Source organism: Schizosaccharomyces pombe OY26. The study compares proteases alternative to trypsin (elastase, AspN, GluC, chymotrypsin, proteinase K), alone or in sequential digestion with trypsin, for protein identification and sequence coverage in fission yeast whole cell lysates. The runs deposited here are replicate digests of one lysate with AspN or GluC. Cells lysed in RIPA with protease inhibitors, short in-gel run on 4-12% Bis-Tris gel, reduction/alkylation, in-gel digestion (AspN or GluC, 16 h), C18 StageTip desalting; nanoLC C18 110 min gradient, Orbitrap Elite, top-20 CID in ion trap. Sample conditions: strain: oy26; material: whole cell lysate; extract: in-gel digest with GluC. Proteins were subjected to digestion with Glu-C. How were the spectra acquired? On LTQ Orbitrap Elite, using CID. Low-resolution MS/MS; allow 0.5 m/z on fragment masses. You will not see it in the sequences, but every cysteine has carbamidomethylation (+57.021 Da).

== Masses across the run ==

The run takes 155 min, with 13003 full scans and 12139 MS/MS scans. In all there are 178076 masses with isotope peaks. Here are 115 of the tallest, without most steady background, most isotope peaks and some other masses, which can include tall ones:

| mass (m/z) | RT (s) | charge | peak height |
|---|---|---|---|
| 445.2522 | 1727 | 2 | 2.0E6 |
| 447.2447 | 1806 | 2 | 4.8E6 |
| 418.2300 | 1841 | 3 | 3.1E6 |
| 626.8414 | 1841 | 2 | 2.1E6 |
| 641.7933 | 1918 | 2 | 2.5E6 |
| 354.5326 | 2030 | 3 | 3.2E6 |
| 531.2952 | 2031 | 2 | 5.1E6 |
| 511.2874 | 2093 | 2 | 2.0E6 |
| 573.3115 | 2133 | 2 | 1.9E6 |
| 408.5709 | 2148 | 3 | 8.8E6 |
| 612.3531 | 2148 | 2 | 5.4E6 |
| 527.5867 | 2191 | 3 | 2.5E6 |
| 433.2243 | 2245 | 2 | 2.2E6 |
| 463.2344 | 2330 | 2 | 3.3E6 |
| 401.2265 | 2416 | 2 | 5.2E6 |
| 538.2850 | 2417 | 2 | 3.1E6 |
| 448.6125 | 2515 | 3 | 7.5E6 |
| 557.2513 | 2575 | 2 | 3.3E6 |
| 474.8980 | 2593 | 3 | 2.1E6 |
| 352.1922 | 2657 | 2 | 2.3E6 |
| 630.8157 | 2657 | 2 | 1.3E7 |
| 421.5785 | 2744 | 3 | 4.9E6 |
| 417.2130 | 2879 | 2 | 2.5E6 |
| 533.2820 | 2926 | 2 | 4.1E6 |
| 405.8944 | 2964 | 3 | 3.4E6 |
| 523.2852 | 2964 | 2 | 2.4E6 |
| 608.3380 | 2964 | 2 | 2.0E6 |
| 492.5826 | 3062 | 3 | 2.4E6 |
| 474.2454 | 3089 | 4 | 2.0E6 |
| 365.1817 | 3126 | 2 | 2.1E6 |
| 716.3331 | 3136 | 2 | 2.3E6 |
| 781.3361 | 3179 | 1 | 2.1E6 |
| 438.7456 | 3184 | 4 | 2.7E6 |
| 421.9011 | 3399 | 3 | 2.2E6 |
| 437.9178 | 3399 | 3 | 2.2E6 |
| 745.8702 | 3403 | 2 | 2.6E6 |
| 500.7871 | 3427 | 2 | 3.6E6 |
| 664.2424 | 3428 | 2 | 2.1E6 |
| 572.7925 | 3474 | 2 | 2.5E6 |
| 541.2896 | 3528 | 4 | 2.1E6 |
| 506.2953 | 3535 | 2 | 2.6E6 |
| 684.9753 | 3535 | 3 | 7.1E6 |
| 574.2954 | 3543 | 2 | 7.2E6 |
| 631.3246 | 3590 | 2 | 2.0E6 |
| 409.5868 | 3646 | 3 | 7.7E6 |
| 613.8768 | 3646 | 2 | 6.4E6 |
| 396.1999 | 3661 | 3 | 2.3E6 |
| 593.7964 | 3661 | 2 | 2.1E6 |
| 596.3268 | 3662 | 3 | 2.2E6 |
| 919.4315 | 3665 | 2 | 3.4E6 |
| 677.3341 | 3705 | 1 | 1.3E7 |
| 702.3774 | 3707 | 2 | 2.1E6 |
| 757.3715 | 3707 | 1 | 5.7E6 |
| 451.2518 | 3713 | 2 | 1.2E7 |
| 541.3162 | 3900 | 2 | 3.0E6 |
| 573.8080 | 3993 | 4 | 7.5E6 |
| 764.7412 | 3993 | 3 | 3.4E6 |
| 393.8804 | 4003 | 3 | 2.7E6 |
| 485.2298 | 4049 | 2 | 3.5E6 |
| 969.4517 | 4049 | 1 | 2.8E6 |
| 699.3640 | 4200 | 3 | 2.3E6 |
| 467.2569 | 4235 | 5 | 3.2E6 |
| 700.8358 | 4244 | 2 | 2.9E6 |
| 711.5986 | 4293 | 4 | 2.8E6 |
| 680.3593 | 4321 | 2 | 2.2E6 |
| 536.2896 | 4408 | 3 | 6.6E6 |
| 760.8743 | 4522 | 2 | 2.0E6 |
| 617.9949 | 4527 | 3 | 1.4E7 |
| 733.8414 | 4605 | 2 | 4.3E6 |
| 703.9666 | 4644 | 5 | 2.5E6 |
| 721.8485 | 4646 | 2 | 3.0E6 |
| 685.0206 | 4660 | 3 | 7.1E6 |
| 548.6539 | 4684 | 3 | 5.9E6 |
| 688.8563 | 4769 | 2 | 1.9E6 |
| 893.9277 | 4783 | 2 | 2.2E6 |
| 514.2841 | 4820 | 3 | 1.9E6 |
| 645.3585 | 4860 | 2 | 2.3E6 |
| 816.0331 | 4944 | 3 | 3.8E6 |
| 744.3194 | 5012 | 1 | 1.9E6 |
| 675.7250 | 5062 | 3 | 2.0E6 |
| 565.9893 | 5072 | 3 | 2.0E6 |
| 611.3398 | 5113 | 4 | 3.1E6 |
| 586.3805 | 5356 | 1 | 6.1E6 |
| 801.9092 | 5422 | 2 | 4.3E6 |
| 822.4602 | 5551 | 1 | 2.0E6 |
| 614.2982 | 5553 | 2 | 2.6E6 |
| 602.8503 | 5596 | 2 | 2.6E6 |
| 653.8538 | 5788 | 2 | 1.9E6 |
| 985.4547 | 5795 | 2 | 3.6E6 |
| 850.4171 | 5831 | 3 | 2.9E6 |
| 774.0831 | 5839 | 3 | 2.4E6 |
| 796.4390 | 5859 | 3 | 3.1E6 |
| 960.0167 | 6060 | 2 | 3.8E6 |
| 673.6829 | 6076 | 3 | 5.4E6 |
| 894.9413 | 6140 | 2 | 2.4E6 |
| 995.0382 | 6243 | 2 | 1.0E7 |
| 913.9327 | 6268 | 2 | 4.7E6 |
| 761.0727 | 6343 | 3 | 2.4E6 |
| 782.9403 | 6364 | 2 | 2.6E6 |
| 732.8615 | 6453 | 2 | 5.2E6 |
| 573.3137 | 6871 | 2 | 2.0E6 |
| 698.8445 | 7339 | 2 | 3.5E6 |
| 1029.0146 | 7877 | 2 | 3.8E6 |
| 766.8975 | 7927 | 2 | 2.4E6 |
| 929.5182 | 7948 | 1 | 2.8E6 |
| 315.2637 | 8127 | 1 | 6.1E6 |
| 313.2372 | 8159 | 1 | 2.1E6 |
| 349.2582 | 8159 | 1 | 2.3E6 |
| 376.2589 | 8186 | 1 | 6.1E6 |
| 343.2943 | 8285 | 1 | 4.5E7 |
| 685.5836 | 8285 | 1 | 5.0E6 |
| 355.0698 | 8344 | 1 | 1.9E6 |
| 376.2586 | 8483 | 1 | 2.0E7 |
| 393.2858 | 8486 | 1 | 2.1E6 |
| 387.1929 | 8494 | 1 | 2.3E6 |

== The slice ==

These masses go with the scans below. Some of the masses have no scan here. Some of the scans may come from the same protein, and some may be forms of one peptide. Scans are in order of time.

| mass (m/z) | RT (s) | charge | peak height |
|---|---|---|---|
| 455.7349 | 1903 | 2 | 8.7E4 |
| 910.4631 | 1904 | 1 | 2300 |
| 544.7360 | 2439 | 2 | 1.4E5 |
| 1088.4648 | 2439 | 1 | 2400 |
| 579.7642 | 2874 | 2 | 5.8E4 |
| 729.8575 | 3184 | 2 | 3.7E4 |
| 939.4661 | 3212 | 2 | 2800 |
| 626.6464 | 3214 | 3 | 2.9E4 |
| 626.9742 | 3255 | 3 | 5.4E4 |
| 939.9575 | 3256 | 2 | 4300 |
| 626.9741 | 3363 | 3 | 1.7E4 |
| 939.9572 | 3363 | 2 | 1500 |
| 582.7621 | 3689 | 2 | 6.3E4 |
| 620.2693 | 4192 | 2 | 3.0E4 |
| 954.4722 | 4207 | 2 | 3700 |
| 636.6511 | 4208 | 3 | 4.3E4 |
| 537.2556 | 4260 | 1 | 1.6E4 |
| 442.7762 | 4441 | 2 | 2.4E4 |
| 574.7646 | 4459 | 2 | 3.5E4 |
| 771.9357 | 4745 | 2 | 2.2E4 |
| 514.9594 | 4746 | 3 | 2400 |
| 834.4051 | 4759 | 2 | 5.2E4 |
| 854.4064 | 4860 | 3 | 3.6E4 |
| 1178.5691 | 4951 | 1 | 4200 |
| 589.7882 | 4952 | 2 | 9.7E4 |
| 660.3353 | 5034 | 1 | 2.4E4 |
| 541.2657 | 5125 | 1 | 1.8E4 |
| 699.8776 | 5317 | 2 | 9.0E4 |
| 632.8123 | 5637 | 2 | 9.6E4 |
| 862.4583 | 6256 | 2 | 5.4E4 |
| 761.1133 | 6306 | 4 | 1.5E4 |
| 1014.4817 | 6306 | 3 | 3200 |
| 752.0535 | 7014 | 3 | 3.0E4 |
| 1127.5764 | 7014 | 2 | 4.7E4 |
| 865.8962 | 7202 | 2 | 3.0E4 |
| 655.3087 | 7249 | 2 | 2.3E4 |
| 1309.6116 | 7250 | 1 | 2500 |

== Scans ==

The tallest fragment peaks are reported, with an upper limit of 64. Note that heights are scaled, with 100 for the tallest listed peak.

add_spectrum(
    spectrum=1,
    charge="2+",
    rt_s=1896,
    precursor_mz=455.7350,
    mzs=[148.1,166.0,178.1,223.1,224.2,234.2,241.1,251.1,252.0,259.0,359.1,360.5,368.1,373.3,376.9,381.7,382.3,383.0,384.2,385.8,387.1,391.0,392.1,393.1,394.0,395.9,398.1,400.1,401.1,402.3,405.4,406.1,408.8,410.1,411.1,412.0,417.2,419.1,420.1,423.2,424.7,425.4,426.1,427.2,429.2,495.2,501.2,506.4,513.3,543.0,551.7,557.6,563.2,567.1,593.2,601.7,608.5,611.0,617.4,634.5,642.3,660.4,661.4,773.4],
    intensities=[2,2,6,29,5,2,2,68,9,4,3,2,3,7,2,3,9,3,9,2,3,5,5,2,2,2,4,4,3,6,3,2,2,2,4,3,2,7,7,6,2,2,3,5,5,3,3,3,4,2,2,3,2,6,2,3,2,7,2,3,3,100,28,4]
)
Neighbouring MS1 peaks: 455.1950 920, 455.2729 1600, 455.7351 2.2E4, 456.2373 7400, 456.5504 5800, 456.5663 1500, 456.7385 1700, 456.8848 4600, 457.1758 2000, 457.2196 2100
Ranked matches:
#1 HLPSAKEE (prob. 0.99)
Source protein: Putative G3BP-like protein (nxt3, O94260)
Explained peaks: {"148.1": "y1", "223.1": "a2", "251.1": "b2", "382.3": "b7^2+", "417.2": "b4-H2O", "506.4": "b5", "563.2": "y5", "617.4": "b6-NH3", "634.5": "b6", "642.3": "y6-H2O", "660.4": "y6", "661.4": "y6 iso1", "773.4": "y7"}

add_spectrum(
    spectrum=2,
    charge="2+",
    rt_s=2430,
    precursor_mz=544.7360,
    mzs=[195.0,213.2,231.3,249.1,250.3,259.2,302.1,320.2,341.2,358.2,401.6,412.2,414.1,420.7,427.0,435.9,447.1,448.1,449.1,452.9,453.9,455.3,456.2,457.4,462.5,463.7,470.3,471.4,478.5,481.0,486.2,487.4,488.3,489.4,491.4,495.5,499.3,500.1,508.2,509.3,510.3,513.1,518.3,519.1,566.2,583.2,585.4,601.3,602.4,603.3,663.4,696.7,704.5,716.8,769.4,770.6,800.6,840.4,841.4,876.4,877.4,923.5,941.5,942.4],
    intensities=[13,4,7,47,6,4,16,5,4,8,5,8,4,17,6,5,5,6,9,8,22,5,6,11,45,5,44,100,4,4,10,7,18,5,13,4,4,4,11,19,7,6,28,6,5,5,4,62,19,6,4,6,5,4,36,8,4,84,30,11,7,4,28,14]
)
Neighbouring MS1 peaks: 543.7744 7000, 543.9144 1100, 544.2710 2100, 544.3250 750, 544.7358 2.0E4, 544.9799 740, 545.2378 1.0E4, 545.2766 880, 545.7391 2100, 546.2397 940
Ranked matches:
#1 GHYQDPAATE (prob. 0.99)
Source protein: Putative G3BP-like protein (nxt3, O94260)
Explained peaks: {"195.0": "b2", "249.1": "y2", "302.1": "y3-H2O", "320.2": "y3", "358.2": "b3", "420.7": "b8^2+", "471.4": "b9^2+", "486.2": "b4", "488.3": "y5", "489.4": "y5 iso1", "583.2": "b5-H2O", "601.3": "b5", "602.4": "b5 iso1", "769.4": "b7", "770.6": "b7 iso1", "840.4": "b8", "841.4": "b8 iso1", "876.4": "y8-H2O", "923.5": "b9-H2O", "941.5": "b9", "942.4": "b9 iso1"}

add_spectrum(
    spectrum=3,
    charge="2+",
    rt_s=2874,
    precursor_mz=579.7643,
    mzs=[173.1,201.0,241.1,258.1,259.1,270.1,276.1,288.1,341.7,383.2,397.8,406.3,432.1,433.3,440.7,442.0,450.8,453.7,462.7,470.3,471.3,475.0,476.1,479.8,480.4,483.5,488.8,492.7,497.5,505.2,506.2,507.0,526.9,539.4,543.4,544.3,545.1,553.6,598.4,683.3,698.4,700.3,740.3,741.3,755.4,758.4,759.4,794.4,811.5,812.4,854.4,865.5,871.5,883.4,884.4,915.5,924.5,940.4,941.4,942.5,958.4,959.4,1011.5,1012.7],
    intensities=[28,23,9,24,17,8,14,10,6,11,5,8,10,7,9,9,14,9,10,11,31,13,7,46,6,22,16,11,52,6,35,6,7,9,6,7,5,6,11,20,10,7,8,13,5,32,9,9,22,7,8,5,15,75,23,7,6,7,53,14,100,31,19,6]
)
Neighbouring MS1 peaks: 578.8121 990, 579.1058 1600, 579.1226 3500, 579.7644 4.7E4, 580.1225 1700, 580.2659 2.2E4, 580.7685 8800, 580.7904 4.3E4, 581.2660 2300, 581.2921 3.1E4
Ranked matches:
#1 SISLCHGQQE (prob. 0.99)
Source protein: Putative G3BP-like protein (nxt3, O94260)
Explained peaks: {"173.1": "a2", "201.0": "b2", "258.1": "y2-H2O", "270.1": "b3-H2O", "276.1": "y2", "288.1": "b3", "383.2": "b4-H2O", "479.8": "y8^2+", "506.2": "b9^2+", "543.4": "b5-H2O", "544.3": "b5-NH3", "598.4": "y5", "698.4": "b6", "740.3": "y6-H2O", "741.3": "y6-NH3", "755.4": "b7", "758.4": "y6", "759.4": "y6 iso1", "854.4": "y7-NH3", "865.5": "b8-H2O", "871.5": "y7", "883.4": "b8", "884.4": "b8 iso1", "940.4": "y8-H2O", "941.4": "y8-NH3", "942.5": "y8-NH3 iso1", "958.4": "y8", "959.4": "y8 iso1", "1011.5": "b9", "1012.7": "b9 iso1"}

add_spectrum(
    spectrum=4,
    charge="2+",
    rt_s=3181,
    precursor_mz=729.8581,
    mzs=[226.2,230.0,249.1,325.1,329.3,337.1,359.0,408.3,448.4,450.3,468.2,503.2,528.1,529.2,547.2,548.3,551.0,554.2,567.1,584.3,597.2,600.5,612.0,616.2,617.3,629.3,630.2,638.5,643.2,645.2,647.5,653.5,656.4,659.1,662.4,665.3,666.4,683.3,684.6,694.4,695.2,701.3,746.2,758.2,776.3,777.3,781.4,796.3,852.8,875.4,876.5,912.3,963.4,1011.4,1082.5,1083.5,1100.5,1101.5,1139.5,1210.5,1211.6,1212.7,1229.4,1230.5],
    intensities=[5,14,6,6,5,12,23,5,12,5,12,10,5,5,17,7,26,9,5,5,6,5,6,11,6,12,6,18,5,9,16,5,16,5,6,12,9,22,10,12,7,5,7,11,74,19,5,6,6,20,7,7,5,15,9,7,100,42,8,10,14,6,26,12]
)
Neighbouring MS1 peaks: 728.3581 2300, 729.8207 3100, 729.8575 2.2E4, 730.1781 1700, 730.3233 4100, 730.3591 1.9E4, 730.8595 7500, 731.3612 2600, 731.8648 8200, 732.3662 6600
Ranked matches:
#1 TQEPQVGGDVKATE (prob. 0.99)
Source protein: Protein app1 (app1, Q9P7E8)
Explained peaks: {"230.0": "b2", "249.1": "y2", "359.0": "b3", "529.2": "y5-H2O", "547.2": "y5", "548.3": "y5 iso1", "551.0": "y11^2+", "567.1": "b5-NH3", "584.3": "b5", "645.2": "y6-NH3", "656.4": "b13^2+", "662.4": "y6", "665.3": "b6-H2O", "683.3": "b6", "701.3": "y7-H2O", "758.2": "y8-H2O", "776.3": "y8", "777.3": "y8 iso1", "875.4": "y9", "876.5": "y9 iso1", "912.3": "b9", "1011.4": "b10", "1082.5": "y11-H2O", "1100.5": "y11", "1101.5": "y11 iso1", "1139.5": "b11", "1210.5": "b12", "1211.6": "y12-H2O", "1212.7": "y12-H2O iso1", "1229.4": "y12", "1230.5": "y12 iso1"}

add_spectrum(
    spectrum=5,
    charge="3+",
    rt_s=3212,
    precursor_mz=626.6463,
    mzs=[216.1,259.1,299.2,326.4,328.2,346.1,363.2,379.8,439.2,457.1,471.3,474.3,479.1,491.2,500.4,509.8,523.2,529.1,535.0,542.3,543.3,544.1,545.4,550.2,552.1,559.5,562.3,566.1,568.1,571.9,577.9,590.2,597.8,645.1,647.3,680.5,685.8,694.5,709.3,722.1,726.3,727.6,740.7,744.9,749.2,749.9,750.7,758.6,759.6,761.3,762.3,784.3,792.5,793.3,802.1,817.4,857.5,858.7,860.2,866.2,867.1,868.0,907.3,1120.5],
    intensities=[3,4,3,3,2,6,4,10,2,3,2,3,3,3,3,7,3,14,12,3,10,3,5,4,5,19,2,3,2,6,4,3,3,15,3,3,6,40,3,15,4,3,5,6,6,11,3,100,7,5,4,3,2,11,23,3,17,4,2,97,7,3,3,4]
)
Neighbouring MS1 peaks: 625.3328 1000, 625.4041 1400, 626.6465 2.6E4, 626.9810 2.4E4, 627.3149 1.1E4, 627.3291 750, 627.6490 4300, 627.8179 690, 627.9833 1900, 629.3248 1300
Ranked matches:
#1 KKDVASEPYVNGVQSQE (prob. 0.99)
Source protein: Putative G3BP-like protein (nxt3, O94260)
Explained peaks: {"259.1": "y2-NH3", "363.2": "y3", "379.8": "b7^2+", "471.3": "b4", "491.2": "y4", "509.8": "b9^2+", "529.1": "b15-H2O^3+", "535.0": "b15^3+", "542.3": "b5", "559.5": "b10^2+", "590.2": "y5", "645.1": "b12^2+", "647.3": "y6", "694.5": "b13^2+", "758.6": "b14^2+ or b7", "761.3": "y7", "793.3": "b15-H2O^2+ or b15-NH3^2+", "802.1": "b15^2+", "866.2": "b16^2+", "1120.5": "y10"}

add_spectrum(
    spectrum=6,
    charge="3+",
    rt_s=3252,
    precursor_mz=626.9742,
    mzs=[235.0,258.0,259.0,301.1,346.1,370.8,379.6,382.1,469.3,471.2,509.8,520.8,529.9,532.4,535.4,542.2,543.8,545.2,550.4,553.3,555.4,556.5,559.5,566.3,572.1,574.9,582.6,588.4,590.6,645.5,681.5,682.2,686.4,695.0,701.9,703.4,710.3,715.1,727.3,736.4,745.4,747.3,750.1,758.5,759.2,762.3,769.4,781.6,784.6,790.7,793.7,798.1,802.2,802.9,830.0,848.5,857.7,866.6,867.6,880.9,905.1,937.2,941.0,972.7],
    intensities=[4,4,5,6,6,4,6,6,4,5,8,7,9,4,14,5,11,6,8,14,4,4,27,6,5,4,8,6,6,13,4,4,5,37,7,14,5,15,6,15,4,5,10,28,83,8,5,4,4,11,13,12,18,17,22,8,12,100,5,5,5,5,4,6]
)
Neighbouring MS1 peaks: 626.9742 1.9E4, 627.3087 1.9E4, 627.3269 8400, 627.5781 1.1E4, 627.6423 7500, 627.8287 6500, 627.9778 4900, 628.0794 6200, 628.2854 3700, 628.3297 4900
Compared with scan 5, this peptide measures about 0.98 Da heavier. The peaks in common include scan 5's b4, b5, b9^2+, b10^2+, b12^2+, b15^3+ and b16^2+.
Ranked matches:
#1 KKDVASEPYVN(deam)GVQSQE (prob. 0.95)
Source protein: Putative G3BP-like protein (nxt3, O94260)
Explained peaks: {"471.2": "b4", "509.8": "b9^2+", "535.4": "b15^3+", "542.2": "b5", "550.4": "b10-H2O^2+", "559.5": "b10^2+", "645.5": "b12^2+", "695.0": "b13^2+", "750.1": "b14-H2O^2+", "758.5": "b7", "759.2": "b14^2+", "762.3": "y7", "793.7": "b15-H2O^2+", "802.9": "b15^2+ or y15-H2O^2+", "857.7": "b16-H2O^2+", "866.6": "b16^2+"}

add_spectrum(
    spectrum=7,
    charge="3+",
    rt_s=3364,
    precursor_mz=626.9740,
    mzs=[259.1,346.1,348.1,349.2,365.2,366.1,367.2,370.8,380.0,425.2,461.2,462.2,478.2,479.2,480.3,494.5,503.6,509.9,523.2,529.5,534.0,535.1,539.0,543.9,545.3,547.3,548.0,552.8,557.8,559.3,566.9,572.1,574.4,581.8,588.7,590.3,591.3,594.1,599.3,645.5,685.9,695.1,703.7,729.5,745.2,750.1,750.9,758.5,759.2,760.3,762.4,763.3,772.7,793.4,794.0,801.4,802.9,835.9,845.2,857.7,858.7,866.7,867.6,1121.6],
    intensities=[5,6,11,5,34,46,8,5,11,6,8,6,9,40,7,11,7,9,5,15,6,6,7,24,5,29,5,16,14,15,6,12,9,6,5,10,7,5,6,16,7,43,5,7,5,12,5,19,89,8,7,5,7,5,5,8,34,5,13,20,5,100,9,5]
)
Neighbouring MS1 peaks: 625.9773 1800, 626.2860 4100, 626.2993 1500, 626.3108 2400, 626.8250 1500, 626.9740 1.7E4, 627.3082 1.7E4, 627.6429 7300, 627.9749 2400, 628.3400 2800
The same precursor as scan 6, but 2 min later. Shared peaks include that scan's b7, b9^2+, b10^2+, b12^2+, b13^2+, b14^2+, b16^2+ and y7.
Ranked matches:
#1 KKDVASEPYVN(deam)GVQSQE (prob. 0.95)
Source protein: Putative G3BP-like protein (nxt3, O94260)
Explained peaks: {"259.1": "y2-NH3", "380.0": "b7^2+", "509.9": "b9^2+", "559.3": "b10^2+", "572.1": "y5-H2O or b16-H2O^3+", "590.3": "y5", "645.5": "b12^2+", "695.1": "b13^2+", "750.1": "b14-H2O^2+", "758.5": "b7", "759.2": "b14^2+", "762.4": "y7", "802.9": "b15^2+", "866.7": "b16^2+", "1121.6": "y10"}

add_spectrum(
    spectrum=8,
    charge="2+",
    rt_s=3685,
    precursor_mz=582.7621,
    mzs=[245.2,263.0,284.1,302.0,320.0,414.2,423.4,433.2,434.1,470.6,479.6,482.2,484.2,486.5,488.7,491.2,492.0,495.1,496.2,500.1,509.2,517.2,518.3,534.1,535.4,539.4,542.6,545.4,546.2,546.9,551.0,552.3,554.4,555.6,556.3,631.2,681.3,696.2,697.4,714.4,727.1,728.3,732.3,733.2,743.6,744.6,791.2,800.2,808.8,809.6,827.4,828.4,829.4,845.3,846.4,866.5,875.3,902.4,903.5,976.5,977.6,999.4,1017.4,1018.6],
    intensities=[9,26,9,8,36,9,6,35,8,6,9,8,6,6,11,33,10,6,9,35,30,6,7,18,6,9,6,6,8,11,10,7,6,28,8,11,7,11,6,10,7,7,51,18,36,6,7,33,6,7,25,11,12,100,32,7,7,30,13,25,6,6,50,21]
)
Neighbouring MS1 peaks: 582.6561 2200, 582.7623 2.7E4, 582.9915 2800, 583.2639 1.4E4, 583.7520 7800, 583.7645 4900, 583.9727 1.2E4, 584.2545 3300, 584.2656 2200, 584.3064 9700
Ranked matches:
#1 STTGHFTIGDE (prob. 0.99)
Source protein: Probable hydroxyacylglutathione hydrolase glo2 (glo2, Q9UT36)
Explained peaks: {"263.0": "y2", "302.0": "y3-H2O", "320.0": "y3", "433.2": "y4", "434.1": "y4 iso1", "484.2": "b5", "488.7": "y9^2+", "509.2": "b10^2+", "534.1": "y5", "539.4": "y10^2+", "631.2": "b6", "681.3": "y6", "732.3": "b7", "733.2": "b7 iso1", "827.4": "b8-H2O", "828.4": "b8-H2O iso1", "845.3": "b8", "846.4": "b8 iso1", "875.3": "y8", "902.4": "b9", "903.5": "b9 iso1", "976.5": "y9", "977.6": "y9 iso1", "999.4": "b10-H2O", "1017.4": "b10", "1018.6": "b10 iso1"}

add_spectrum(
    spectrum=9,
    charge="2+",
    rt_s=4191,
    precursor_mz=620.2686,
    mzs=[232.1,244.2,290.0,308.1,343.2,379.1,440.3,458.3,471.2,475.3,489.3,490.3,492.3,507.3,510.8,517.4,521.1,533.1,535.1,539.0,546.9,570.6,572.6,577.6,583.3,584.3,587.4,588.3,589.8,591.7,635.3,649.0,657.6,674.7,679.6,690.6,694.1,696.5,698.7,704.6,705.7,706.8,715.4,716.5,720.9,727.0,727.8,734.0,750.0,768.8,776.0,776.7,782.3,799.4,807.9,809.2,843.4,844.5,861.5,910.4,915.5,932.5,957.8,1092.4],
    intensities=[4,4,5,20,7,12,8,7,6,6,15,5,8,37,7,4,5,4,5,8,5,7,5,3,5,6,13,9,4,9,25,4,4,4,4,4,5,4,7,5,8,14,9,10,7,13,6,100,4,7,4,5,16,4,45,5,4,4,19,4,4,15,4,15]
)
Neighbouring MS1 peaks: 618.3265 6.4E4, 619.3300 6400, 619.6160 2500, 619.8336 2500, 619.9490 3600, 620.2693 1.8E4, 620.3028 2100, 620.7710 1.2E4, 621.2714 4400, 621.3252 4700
Ranked matches:
#1 IDTQFQQACE (prob. 0.99)
Source protein: Alpha-amylase 1 (aah1, O74922)
Explained peaks: {"290.0": "y2-H2O", "308.1": "y2", "379.1": "y3", "440.3": "b4-H2O", "458.3": "b4", "489.3": "y4-H2O", "507.3": "y4", "587.4": "b5-H2O", "635.3": "y5", "715.4": "b6-H2O", "716.5": "b6-NH3", "782.3": "y6", "843.4": "b7-H2O", "861.5": "b7", "910.4": "y7", "915.5": "b8-NH3", "932.5": "b8", "1092.4": "b9"}

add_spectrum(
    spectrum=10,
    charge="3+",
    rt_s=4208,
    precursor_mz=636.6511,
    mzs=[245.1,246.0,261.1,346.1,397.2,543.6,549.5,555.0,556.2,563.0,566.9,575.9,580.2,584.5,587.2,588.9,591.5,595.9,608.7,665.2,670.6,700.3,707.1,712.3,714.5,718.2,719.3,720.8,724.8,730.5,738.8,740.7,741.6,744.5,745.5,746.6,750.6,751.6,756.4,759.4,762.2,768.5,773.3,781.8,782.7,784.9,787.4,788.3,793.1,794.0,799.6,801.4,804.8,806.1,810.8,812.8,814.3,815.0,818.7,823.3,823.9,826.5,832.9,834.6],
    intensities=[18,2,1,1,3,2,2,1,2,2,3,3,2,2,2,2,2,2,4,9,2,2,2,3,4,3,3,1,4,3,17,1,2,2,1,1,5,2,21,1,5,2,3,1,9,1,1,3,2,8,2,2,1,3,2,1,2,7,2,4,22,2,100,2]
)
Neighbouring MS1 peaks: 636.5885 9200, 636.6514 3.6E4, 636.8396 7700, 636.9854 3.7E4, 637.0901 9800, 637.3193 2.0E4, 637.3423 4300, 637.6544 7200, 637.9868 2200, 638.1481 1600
Ranked matches:
#1 YTKSNAKFSSTIFSTPE (prob. 0.99)
Source protein: Probable hydroxyacylglutathione hydrolase glo2 (glo2, Q9UT36)
Explained peaks: {"245.1": "y2", "580.2": "y5", "665.2": "b6", "738.8": "b13^2+", "832.9": "b15^2+"}

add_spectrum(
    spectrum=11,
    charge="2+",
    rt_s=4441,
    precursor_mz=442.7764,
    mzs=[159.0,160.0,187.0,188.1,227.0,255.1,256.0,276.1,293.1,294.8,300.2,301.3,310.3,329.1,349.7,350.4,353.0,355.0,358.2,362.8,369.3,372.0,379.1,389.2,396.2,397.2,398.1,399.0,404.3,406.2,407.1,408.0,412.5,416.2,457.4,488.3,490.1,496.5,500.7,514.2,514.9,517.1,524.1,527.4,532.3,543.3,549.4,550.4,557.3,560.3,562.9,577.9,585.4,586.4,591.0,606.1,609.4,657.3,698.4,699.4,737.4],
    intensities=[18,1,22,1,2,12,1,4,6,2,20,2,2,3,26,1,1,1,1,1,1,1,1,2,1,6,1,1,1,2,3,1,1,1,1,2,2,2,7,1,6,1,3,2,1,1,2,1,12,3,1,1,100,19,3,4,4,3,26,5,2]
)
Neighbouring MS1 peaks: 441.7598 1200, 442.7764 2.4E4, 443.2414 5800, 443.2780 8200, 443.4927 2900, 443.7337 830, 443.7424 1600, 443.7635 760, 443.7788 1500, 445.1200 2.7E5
Ranked matches:
#1 SVIPVIKE (prob. 0.99)
Source protein: Probable hydroxyacylglutathione hydrolase glo2 (glo2, Q9UT36)
Explained peaks: {"159.0": "a2", "187.0": "b2", "276.1": "y2", "293.1": "y5^2+", "300.2": "b3", "349.7": "y6^2+", "389.2": "y3", "397.2": "b4", "398.1": "b4 iso1", "488.3": "y4", "585.4": "y5", "586.4": "y5 iso1", "609.4": "b6", "698.4": "y6", "699.4": "y6 iso1", "737.4": "b7"}

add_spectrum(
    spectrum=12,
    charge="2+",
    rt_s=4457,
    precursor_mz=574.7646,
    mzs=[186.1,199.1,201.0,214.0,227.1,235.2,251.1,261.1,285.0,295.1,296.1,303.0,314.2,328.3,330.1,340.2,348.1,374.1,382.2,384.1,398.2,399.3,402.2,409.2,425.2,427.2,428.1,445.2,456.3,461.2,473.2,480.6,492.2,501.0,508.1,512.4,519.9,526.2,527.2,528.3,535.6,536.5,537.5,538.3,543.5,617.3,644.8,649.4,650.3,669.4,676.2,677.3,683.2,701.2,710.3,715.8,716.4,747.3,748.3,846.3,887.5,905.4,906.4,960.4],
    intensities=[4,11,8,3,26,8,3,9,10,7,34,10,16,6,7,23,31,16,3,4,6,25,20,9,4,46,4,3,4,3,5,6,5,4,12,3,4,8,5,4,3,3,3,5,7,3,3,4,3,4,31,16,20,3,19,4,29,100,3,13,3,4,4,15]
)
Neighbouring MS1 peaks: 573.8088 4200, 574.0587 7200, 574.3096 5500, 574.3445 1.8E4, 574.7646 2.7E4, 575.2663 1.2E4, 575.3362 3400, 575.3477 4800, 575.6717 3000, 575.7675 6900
Ranked matches:
#1 STNVADYLHE (prob. 0.99)
Source protein: Alpha-amylase 1 (aah1, O74922)
Explained peaks: {"285.0": "y2 or b3-H2O", "303.0": "b3", "374.1": "a4 or y6^2+", "384.1": "b4-H2O", "398.2": "y3", "402.2": "b4", "445.2": "a5", "473.2": "b5", "676.2": "y5", "677.3": "y5 iso1", "747.3": "y6", "748.3": "y6 iso1", "846.3": "y7", "960.4": "y8"}

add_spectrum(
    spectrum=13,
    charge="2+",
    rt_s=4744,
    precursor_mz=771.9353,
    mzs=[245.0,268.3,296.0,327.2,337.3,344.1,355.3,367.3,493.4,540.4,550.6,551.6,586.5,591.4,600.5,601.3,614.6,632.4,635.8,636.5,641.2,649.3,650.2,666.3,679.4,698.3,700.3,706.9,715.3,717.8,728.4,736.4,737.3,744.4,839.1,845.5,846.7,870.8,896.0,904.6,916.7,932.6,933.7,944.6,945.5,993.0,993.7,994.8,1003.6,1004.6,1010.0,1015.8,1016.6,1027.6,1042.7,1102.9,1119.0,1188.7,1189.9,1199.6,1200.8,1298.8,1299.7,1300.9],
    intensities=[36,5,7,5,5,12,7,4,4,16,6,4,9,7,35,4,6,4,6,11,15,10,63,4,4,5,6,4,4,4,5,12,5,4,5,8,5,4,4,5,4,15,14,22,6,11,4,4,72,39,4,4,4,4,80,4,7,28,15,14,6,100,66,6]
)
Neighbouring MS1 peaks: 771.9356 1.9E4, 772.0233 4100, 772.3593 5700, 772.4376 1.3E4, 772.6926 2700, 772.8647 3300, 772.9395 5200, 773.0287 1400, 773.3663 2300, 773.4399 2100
Ranked matches:
#1 APSVPQRPAVPVVPE (prob. 0.99)
Source protein: Protein app1 (app1, Q9P7E8)
Explained peaks: {"245.0": "y2", "327.2": "a4", "337.3": "b4-H2O", "344.1": "y3", "355.3": "b4", "540.4": "y5", "600.5": "b12^2+", "650.2": "b13^2+", "736.4": "b7", "737.3": "b7 iso1", "904.6": "b9", "1003.6": "b10", "1004.6": "b10 iso1", "1188.7": "y11", "1189.9": "y11 iso1", "1199.6": "b12", "1298.8": "b13", "1299.7": "b13 iso1"}

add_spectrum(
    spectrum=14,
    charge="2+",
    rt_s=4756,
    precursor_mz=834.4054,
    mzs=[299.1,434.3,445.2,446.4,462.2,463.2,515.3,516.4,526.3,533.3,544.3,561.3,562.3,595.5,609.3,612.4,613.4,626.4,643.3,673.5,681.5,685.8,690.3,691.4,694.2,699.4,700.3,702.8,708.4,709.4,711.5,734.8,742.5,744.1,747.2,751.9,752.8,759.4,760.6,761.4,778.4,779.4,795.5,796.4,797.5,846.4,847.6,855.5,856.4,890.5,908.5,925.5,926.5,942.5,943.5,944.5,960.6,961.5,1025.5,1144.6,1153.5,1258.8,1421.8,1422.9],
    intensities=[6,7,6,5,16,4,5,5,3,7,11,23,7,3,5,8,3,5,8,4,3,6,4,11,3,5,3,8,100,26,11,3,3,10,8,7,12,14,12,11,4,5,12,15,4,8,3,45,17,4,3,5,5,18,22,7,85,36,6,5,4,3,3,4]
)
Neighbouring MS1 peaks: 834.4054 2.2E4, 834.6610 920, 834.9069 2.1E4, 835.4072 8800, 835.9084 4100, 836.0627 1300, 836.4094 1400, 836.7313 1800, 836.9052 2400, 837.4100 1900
Ranked matches:
#1 NSKGQQGLFPSNYVE (prob. 0.99)
Source protein: Protein app1 (app1, Q9P7E8)
Explained peaks: {"515.3": "b5", "626.4": "b6-NH3", "643.3": "b6", "690.3": "y6-H2O", "691.4": "y6-NH3", "708.4": "y6", "709.4": "y6 iso1", "711.5": "b13^2+", "795.5": "b8-H2O", "796.4": "b8-NH3", "797.5": "b8-NH3 iso1", "855.5": "y7", "856.4": "y7 iso1", "942.5": "b9-H2O", "943.5": "b9-NH3", "944.5": "b9-NH3 iso1", "960.6": "b9", "961.5": "b9 iso1", "1025.5": "y9", "1144.6": "b11", "1153.5": "y10", "1258.8": "b12", "1421.8": "b13"}

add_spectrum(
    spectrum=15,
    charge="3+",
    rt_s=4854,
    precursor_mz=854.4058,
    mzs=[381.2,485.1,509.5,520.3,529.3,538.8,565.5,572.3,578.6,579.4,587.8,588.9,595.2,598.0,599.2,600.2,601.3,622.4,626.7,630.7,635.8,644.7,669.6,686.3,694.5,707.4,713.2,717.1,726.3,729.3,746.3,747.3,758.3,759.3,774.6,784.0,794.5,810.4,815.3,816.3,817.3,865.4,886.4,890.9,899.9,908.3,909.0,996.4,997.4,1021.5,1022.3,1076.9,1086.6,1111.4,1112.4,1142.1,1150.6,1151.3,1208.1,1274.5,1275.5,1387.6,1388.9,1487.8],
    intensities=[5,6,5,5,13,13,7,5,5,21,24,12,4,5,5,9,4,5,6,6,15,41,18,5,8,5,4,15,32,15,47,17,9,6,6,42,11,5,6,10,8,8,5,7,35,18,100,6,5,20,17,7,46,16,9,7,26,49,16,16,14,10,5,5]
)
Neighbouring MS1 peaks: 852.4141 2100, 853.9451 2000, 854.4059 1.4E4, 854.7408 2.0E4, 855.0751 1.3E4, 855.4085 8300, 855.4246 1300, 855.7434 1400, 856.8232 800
Ranked matches:
#1 HTQPTKTPAIVIYDYSPEEENE (prob. 0.90)
Source protein: Protein app1 (app1, Q9P7E8)
Explained peaks: {"520.3": "y4", "587.8": "b11^2+", "635.8": "b12-NH3^2+ or b12-H2O^2+", "644.7": "b12^2+", "717.1": "b13-H2O^2+", "726.3": "b13^2+", "729.3": "y6-NH3", "746.3": "y6", "747.3": "y6 iso1", "774.6": "b14-H2O^2+", "794.5": "b7", "815.3": "y7-H2O", "816.3": "y7-NH3", "899.9": "b16-H2O^2+ or b16-NH3^2+", "908.3": "b16^2+", "996.4": "y8", "997.4": "y8 iso1", "1021.5": "b18^2+", "1111.4": "y9", "1112.4": "y9 iso1", "1150.6": "b20^2+", "1274.5": "y10", "1275.5": "y10 iso1", "1387.6": "y11"}

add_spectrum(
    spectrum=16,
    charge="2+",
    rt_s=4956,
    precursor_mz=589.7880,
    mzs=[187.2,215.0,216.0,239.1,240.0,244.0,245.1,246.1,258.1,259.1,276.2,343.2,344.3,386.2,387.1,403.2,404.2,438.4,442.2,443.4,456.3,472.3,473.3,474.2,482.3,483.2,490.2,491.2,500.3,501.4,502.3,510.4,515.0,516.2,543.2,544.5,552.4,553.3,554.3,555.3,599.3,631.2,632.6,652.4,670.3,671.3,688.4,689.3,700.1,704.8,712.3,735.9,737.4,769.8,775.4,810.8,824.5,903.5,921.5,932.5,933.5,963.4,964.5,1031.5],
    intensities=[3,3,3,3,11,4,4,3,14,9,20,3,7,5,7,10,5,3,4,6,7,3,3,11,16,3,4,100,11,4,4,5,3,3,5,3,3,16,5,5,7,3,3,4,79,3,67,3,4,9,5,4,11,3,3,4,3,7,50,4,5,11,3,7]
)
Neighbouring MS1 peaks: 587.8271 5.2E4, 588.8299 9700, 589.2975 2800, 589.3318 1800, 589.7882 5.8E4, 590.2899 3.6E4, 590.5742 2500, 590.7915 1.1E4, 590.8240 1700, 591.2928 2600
Ranked matches:
#1 ASVPSFVSQQE (prob. 0.99)
Source protein: Putative G3BP-like protein (nxt3, O94260)
Explained peaks: {"240.0": "b3-H2O", "258.1": "b3 or y2-H2O", "276.2": "y2", "386.2": "y3-H2O", "387.1": "y3-NH3", "442.2": "b5", "474.2": "y4-NH3", "491.2": "y4", "670.3": "b7-H2O", "671.3": "b7-H2O iso1", "688.4": "b7", "689.3": "b7 iso1", "737.4": "y6", "775.4": "b8", "824.5": "y7", "921.5": "y8", "1031.5": "b10"}

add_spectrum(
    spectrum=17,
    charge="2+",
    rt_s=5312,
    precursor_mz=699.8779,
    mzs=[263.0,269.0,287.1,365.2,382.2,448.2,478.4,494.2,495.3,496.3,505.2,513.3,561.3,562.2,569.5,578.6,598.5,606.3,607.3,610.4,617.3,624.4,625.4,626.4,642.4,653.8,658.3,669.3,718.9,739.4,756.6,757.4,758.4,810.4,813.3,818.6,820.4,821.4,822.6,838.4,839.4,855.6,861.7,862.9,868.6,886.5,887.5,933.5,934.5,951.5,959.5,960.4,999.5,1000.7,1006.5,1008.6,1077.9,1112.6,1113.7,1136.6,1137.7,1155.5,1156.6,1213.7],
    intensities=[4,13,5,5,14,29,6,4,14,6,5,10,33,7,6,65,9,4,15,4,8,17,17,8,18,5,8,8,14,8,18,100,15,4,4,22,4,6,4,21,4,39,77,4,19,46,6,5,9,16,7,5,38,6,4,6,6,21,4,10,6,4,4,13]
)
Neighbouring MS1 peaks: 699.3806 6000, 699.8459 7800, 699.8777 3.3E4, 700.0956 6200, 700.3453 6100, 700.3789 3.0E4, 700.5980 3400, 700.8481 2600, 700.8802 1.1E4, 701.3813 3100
Ranked matches:
#1 NATLLEPVLGKDE (prob. 0.99)
Source protein: Putative G3BP-like protein (nxt3, O94260)
Explained peaks: {"263.0": "y2", "269.0": "b3-H2O", "287.1": "b3", "382.2": "b4-H2O", "448.2": "y4", "495.3": "b5-H2O", "513.3": "b5", "561.3": "y5", "562.2": "y5 iso1", "598.5": "y11-H2O^2+", "607.3": "y11^2+", "624.4": "b6-H2O", "625.4": "b6-NH3", "626.4": "b6-NH3 iso1", "642.4": "b6", "739.4": "b7", "757.4": "y7", "758.4": "y7 iso1", "820.4": "b8-H2O", "821.4": "b8-NH3", "822.6": "b8-NH3 iso1", "838.4": "b8", "839.4": "b8 iso1", "886.5": "y8", "887.5": "y8 iso1", "933.5": "b9-H2O", "934.5": "b9-NH3", "951.5": "b9", "999.5": "y9", "1000.7": "y9 iso1", "1008.6": "b10", "1112.6": "y10", "1113.7": "y10 iso1", "1136.6": "b11", "1137.7": "b11 iso1", "1213.7": "y11"}

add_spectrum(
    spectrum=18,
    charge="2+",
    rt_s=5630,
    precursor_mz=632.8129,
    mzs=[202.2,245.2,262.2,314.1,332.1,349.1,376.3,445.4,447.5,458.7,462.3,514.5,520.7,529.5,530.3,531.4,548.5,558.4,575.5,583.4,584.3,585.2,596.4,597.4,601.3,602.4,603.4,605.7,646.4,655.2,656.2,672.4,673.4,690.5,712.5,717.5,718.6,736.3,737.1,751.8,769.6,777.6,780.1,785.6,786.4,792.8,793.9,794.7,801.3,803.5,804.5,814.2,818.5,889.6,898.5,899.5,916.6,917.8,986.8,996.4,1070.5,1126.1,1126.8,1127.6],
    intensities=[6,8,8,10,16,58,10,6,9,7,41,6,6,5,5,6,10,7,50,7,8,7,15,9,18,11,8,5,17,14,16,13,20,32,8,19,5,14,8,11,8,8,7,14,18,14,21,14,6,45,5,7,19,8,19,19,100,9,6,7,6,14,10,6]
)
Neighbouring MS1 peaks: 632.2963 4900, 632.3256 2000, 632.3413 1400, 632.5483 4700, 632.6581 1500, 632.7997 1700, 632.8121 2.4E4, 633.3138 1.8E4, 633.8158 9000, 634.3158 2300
Ranked matches:
#1 NNFATAALISNE (prob. 0.99)
Source protein: Putative G3BP-like protein (nxt3, O94260)
Explained peaks: {"245.2": "y2-NH3", "262.2": "y2", "332.1": "y3-NH3", "349.1": "y3", "376.3": "b3", "462.3": "y4", "530.3": "b5-H2O", "558.4": "y5-NH3", "575.5": "y5", "601.3": "b6-H2O", "646.4": "y6", "672.4": "b7-H2O", "673.4": "b7-NH3", "690.5": "b7", "717.5": "y7", "718.6": "y7 iso1", "786.4": "b8-NH3", "803.5": "b8", "804.5": "b8 iso1", "818.5": "y8", "889.6": "y9", "898.5": "b9-H2O", "899.5": "b9-NH3", "916.6": "b9"}

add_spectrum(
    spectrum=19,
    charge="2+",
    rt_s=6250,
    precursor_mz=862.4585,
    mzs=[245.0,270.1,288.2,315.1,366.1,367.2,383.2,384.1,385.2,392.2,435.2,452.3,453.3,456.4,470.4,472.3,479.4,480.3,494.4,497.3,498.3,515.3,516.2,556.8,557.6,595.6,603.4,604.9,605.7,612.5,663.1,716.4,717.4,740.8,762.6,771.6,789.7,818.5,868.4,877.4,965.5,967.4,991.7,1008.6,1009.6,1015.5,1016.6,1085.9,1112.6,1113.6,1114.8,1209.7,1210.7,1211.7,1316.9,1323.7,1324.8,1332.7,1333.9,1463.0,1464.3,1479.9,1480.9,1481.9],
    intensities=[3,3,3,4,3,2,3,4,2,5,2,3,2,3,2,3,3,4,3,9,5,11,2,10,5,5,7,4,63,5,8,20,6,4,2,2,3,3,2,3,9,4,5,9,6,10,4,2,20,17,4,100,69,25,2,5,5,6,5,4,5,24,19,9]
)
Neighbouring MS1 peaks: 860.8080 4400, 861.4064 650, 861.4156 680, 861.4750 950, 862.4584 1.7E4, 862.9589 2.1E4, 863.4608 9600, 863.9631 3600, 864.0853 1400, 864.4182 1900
Ranked matches:
#1 SLSLNPPPAMPKVFPE (prob. 0.99)
Source protein: Protein app1 (app1, Q9P7E8)
Explained peaks: {"270.1": "b3-H2O", "288.2": "b3", "383.2": "b4-H2O", "392.2": "y3", "497.3": "b5-H2O", "515.3": "b5", "516.2": "b5 iso1", "556.8": "y10^2+", "605.7": "y11^2+", "716.4": "y6", "717.4": "y6 iso1", "762.6": "y14^2+", "877.4": "b9", "991.7": "b10-NH3", "1008.6": "b10", "1009.6": "b10 iso1", "1015.5": "y9", "1016.6": "y9 iso1", "1112.6": "y10", "1113.6": "y10 iso1", "1209.7": "y11", "1210.7": "y11 iso1", "1323.7": "y12", "1324.8": "y12 iso1", "1332.7": "b13", "1333.9": "b13 iso1", "1479.9": "b14", "1480.9": "b14 iso1"}

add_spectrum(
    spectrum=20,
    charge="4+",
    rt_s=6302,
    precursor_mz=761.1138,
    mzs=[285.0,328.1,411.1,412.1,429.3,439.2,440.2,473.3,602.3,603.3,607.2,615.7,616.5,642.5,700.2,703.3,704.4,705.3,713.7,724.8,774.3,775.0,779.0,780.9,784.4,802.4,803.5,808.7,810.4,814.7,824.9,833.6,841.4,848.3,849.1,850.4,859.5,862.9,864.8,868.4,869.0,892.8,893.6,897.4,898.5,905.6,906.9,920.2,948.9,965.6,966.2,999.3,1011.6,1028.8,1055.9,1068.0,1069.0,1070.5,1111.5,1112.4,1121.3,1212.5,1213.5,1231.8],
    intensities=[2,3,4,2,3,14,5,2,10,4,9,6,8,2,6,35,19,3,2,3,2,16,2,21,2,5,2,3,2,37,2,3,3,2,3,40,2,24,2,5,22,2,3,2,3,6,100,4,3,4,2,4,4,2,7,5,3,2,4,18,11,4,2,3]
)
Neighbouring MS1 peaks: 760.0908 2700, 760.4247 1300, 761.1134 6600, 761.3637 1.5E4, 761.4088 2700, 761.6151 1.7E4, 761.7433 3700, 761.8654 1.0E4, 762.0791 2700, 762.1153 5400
Ranked matches:
#1 GDAKQMDYALNHVLAALPDDTVTYPGHE (prob. 0.90)
Source protein: Probable hydroxyacylglutathione hydrolase glo2 (glo2, Q9UT36)
Explained peaks: {"285.0": "y2", "439.2": "y4", "440.2": "y4 iso1", "602.3": "y5", "603.3": "y5 iso1", "703.3": "y6", "704.4": "y6 iso1", "779.0": "b14^2+", "780.9": "b22^3+", "784.4": "y7-H2O", "802.4": "y7", "803.5": "y7 iso1", "814.7": "b15^2+", "906.9": "b17^2+"}

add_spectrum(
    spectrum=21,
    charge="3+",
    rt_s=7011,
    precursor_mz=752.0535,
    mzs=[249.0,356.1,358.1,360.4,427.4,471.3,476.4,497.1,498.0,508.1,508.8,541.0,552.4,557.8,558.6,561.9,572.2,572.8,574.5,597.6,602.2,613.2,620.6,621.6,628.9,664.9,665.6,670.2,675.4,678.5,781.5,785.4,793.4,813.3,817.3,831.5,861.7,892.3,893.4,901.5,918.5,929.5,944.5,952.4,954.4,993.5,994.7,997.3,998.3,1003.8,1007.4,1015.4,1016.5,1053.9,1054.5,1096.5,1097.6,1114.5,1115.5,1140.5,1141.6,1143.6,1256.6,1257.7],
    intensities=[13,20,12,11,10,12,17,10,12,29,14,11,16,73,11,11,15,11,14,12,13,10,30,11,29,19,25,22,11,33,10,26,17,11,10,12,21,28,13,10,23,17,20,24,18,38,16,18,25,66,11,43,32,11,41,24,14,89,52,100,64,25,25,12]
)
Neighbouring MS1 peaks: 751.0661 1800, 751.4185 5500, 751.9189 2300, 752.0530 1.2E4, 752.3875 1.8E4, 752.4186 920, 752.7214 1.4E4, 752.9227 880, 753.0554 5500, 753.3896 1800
Ranked matches:
#1 TDSLNQATLAVPEEPVIQVTE (prob. 0.90)
Source protein: Putative G3BP-like protein (nxt3, O94260)
Explained peaks: {"249.0": "y2", "476.4": "y4", "508.1": "b10^2+", "557.8": "b11^2+", "572.2": "y5-NH3", "785.4": "y7", "813.3": "b8-H2O", "831.5": "b8", "944.5": "b9", "954.4": "b18^2+", "1003.8": "b19^2+", "1015.4": "b10", "1016.5": "b10 iso1", "1054.5": "b20^2+", "1096.5": "b11-H2O", "1097.6": "b11-H2O iso1", "1114.5": "b11", "1115.5": "b11 iso1", "1140.5": "y10", "1141.6": "y10 iso1"}

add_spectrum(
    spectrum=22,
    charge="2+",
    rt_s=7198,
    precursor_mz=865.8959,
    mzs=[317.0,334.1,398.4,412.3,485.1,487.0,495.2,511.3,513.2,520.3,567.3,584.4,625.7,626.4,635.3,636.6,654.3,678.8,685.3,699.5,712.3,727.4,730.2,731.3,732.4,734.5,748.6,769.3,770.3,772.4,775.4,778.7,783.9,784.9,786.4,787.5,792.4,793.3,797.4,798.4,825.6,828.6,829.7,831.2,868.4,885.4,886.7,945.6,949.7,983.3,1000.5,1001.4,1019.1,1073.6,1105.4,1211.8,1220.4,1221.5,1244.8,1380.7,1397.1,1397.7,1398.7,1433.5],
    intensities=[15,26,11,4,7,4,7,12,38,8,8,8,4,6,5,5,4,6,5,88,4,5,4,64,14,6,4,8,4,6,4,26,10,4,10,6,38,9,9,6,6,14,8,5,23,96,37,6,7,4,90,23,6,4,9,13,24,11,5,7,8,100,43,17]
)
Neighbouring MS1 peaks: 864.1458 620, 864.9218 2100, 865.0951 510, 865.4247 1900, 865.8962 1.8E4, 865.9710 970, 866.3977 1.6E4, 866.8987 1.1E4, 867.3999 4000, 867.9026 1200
Ranked matches:
#1 IIANVDCVDPNWWE (prob. 0.99)
Source protein: Protein app1 (app1, Q9P7E8)
Explained peaks: {"334.1": "y2", "412.3": "b4", "511.3": "b5", "520.3": "y3", "626.4": "b6", "731.3": "y5", "732.4": "y5 iso1", "769.3": "b7-NH3", "770.3": "b7-NH3 iso1", "786.4": "b7", "787.5": "b7 iso1", "868.4": "b8-NH3", "885.4": "b8", "1000.5": "b9", "1001.4": "b9 iso1", "1105.4": "y8", "1220.4": "y9", "1221.5": "y9 iso1", "1380.7": "b12-NH3", "1397.7": "b12", "1398.7": "b12 iso1", "1433.5": "y11"}

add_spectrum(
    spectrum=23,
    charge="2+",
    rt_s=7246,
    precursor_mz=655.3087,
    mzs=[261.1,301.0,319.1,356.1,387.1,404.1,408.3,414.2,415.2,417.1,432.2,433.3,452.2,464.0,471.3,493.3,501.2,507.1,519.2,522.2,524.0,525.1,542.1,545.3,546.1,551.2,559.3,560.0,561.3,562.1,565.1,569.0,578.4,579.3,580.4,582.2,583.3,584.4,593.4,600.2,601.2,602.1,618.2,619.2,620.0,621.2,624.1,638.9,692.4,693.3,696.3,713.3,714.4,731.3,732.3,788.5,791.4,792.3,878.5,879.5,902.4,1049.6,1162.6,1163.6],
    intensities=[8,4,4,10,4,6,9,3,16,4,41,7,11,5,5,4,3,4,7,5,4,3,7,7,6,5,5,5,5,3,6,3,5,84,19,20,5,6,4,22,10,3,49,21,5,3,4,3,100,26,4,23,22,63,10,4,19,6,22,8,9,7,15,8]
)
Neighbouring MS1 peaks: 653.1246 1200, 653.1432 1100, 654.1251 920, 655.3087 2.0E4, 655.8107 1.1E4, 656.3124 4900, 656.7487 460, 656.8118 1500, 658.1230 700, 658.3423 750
Ranked matches:
#1 GQDMSVIGNFLE (prob. 0.99)
Source protein: Alpha-amylase 1 (aah1, O74922)
Explained peaks: {"261.1": "y2", "301.0": "b3", "404.1": "a4", "408.3": "y3", "414.2": "b4-H2O", "415.2": "b4-NH3", "432.2": "b4", "433.3": "b4 iso1", "501.2": "b5-H2O", "519.2": "b5", "522.2": "y4", "561.3": "y5-H2O", "579.3": "y5", "580.4": "y5 iso1", "600.2": "b6-H2O", "618.2": "b6", "619.2": "b6 iso1", "692.4": "y6", "693.3": "y6 iso1", "713.3": "b7-H2O", "731.3": "b7", "732.3": "b7 iso1", "788.5": "b8", "791.4": "y7", "792.3": "y7 iso1", "878.5": "y8", "879.5": "y8 iso1", "902.4": "b9", "1049.6": "b10", "1162.6": "b11", "1163.6": "b11 iso1"}

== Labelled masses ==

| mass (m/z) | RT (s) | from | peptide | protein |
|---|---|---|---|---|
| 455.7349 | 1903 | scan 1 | HLPSAKEE | nxt3 |
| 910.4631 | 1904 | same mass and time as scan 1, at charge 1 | HLPSAKEE | nxt3 |
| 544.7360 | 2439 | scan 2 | GHYQDPAATE | nxt3 |
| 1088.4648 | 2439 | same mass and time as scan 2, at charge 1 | GHYQDPAATE | nxt3 |
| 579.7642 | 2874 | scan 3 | SISLCHGQQE | nxt3 |
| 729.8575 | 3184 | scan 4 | TQEPQVGGDVKATE | app1 |
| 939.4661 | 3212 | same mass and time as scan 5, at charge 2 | KKDVASEPYVNGVQSQE | nxt3 |
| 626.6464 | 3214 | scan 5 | KKDVASEPYVNGVQSQE | nxt3 |
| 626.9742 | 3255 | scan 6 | KKDVASEPYVN(deam)GVQSQE | nxt3 |
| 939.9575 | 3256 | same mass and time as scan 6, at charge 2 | KKDVASEPYVN(deam)GVQSQE | nxt3 |
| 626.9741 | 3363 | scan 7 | KKDVASEPYVN(deam)GVQSQE | nxt3 |
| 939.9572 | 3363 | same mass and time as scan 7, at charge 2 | KKDVASEPYVN(deam)GVQSQE | nxt3 |
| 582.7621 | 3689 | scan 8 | STTGHFTIGDE | glo2 |
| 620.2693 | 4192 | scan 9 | IDTQFQQACE | aah1 |
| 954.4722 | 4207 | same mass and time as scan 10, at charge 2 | YTKSNAKFSSTIFSTPE | glo2 |
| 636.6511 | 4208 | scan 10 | YTKSNAKFSSTIFSTPE | glo2 |
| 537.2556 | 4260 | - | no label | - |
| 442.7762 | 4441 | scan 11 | SVIPVIKE | glo2 |
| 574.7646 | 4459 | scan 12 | STNVADYLHE | aah1 |
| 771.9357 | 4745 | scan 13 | APSVPQRPAVPVVPE | app1 |
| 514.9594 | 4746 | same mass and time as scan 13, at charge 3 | APSVPQRPAVPVVPE | app1 |
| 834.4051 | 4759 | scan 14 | NSKGQQGLFPSNYVE | app1 |
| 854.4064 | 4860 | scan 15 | HTQPTKTPAIVIYDYSPEEENE | app1 |
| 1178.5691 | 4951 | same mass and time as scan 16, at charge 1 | ASVPSFVSQQE | nxt3 |
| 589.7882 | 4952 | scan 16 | ASVPSFVSQQE | nxt3 |
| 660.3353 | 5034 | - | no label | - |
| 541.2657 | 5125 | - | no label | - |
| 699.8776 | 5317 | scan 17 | NATLLEPVLGKDE | nxt3 |
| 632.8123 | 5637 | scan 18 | NNFATAALISNE | nxt3 |
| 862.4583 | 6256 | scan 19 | SLSLNPPPAMPKVFPE | app1 |
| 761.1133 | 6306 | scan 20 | GDAKQMDYALNHVLAALPDDTVTYPGHE | glo2 |
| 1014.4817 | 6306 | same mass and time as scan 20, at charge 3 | GDAKQMDYALNHVLAALPDDTVTYPGHE | glo2 |
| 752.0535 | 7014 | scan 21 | TDSLNQATLAVPEEPVIQVTE | nxt3 |
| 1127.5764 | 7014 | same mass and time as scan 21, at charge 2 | TDSLNQATLAVPEEPVIQVTE | nxt3 |
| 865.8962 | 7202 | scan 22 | IIANVDCVDPNWWE | app1 |
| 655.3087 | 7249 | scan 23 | GQDMSVIGNFLE | aah1 |
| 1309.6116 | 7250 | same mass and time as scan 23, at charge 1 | GQDMSVIGNFLE | aah1 |

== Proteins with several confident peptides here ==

- Scans 1, 2, 3, 5, 6, 7, 16, 17, 18 and 21: 8 peptides of Putative G3BP-like protein (nxt3, O94260). These scans cover residues 5-17, 55-64 and 153-231 of its 434 residues.
- Scans 4, 13, 14, 15, 19 and 22: 6 peptides of Protein app1 (app1, Q9P7E8). These scans cover residues 479-494, 556-570, 708-743, 767-781 and 826-839 of its 857 residues.
- Scans 8, 10, 11 and 20: 4 peptides of Probable hydroxyacylglutathione hydrolase glo2 (glo2, Q9UT36). These scans cover residues 40-47, 152-196 and 209-219 of its 256 residues.
- Scans 9, 12 and 23: 3 peptides of Alpha-amylase 1 (aah1, O74922). These scans cover residues 203-212 and 298-319 of its 625 residues.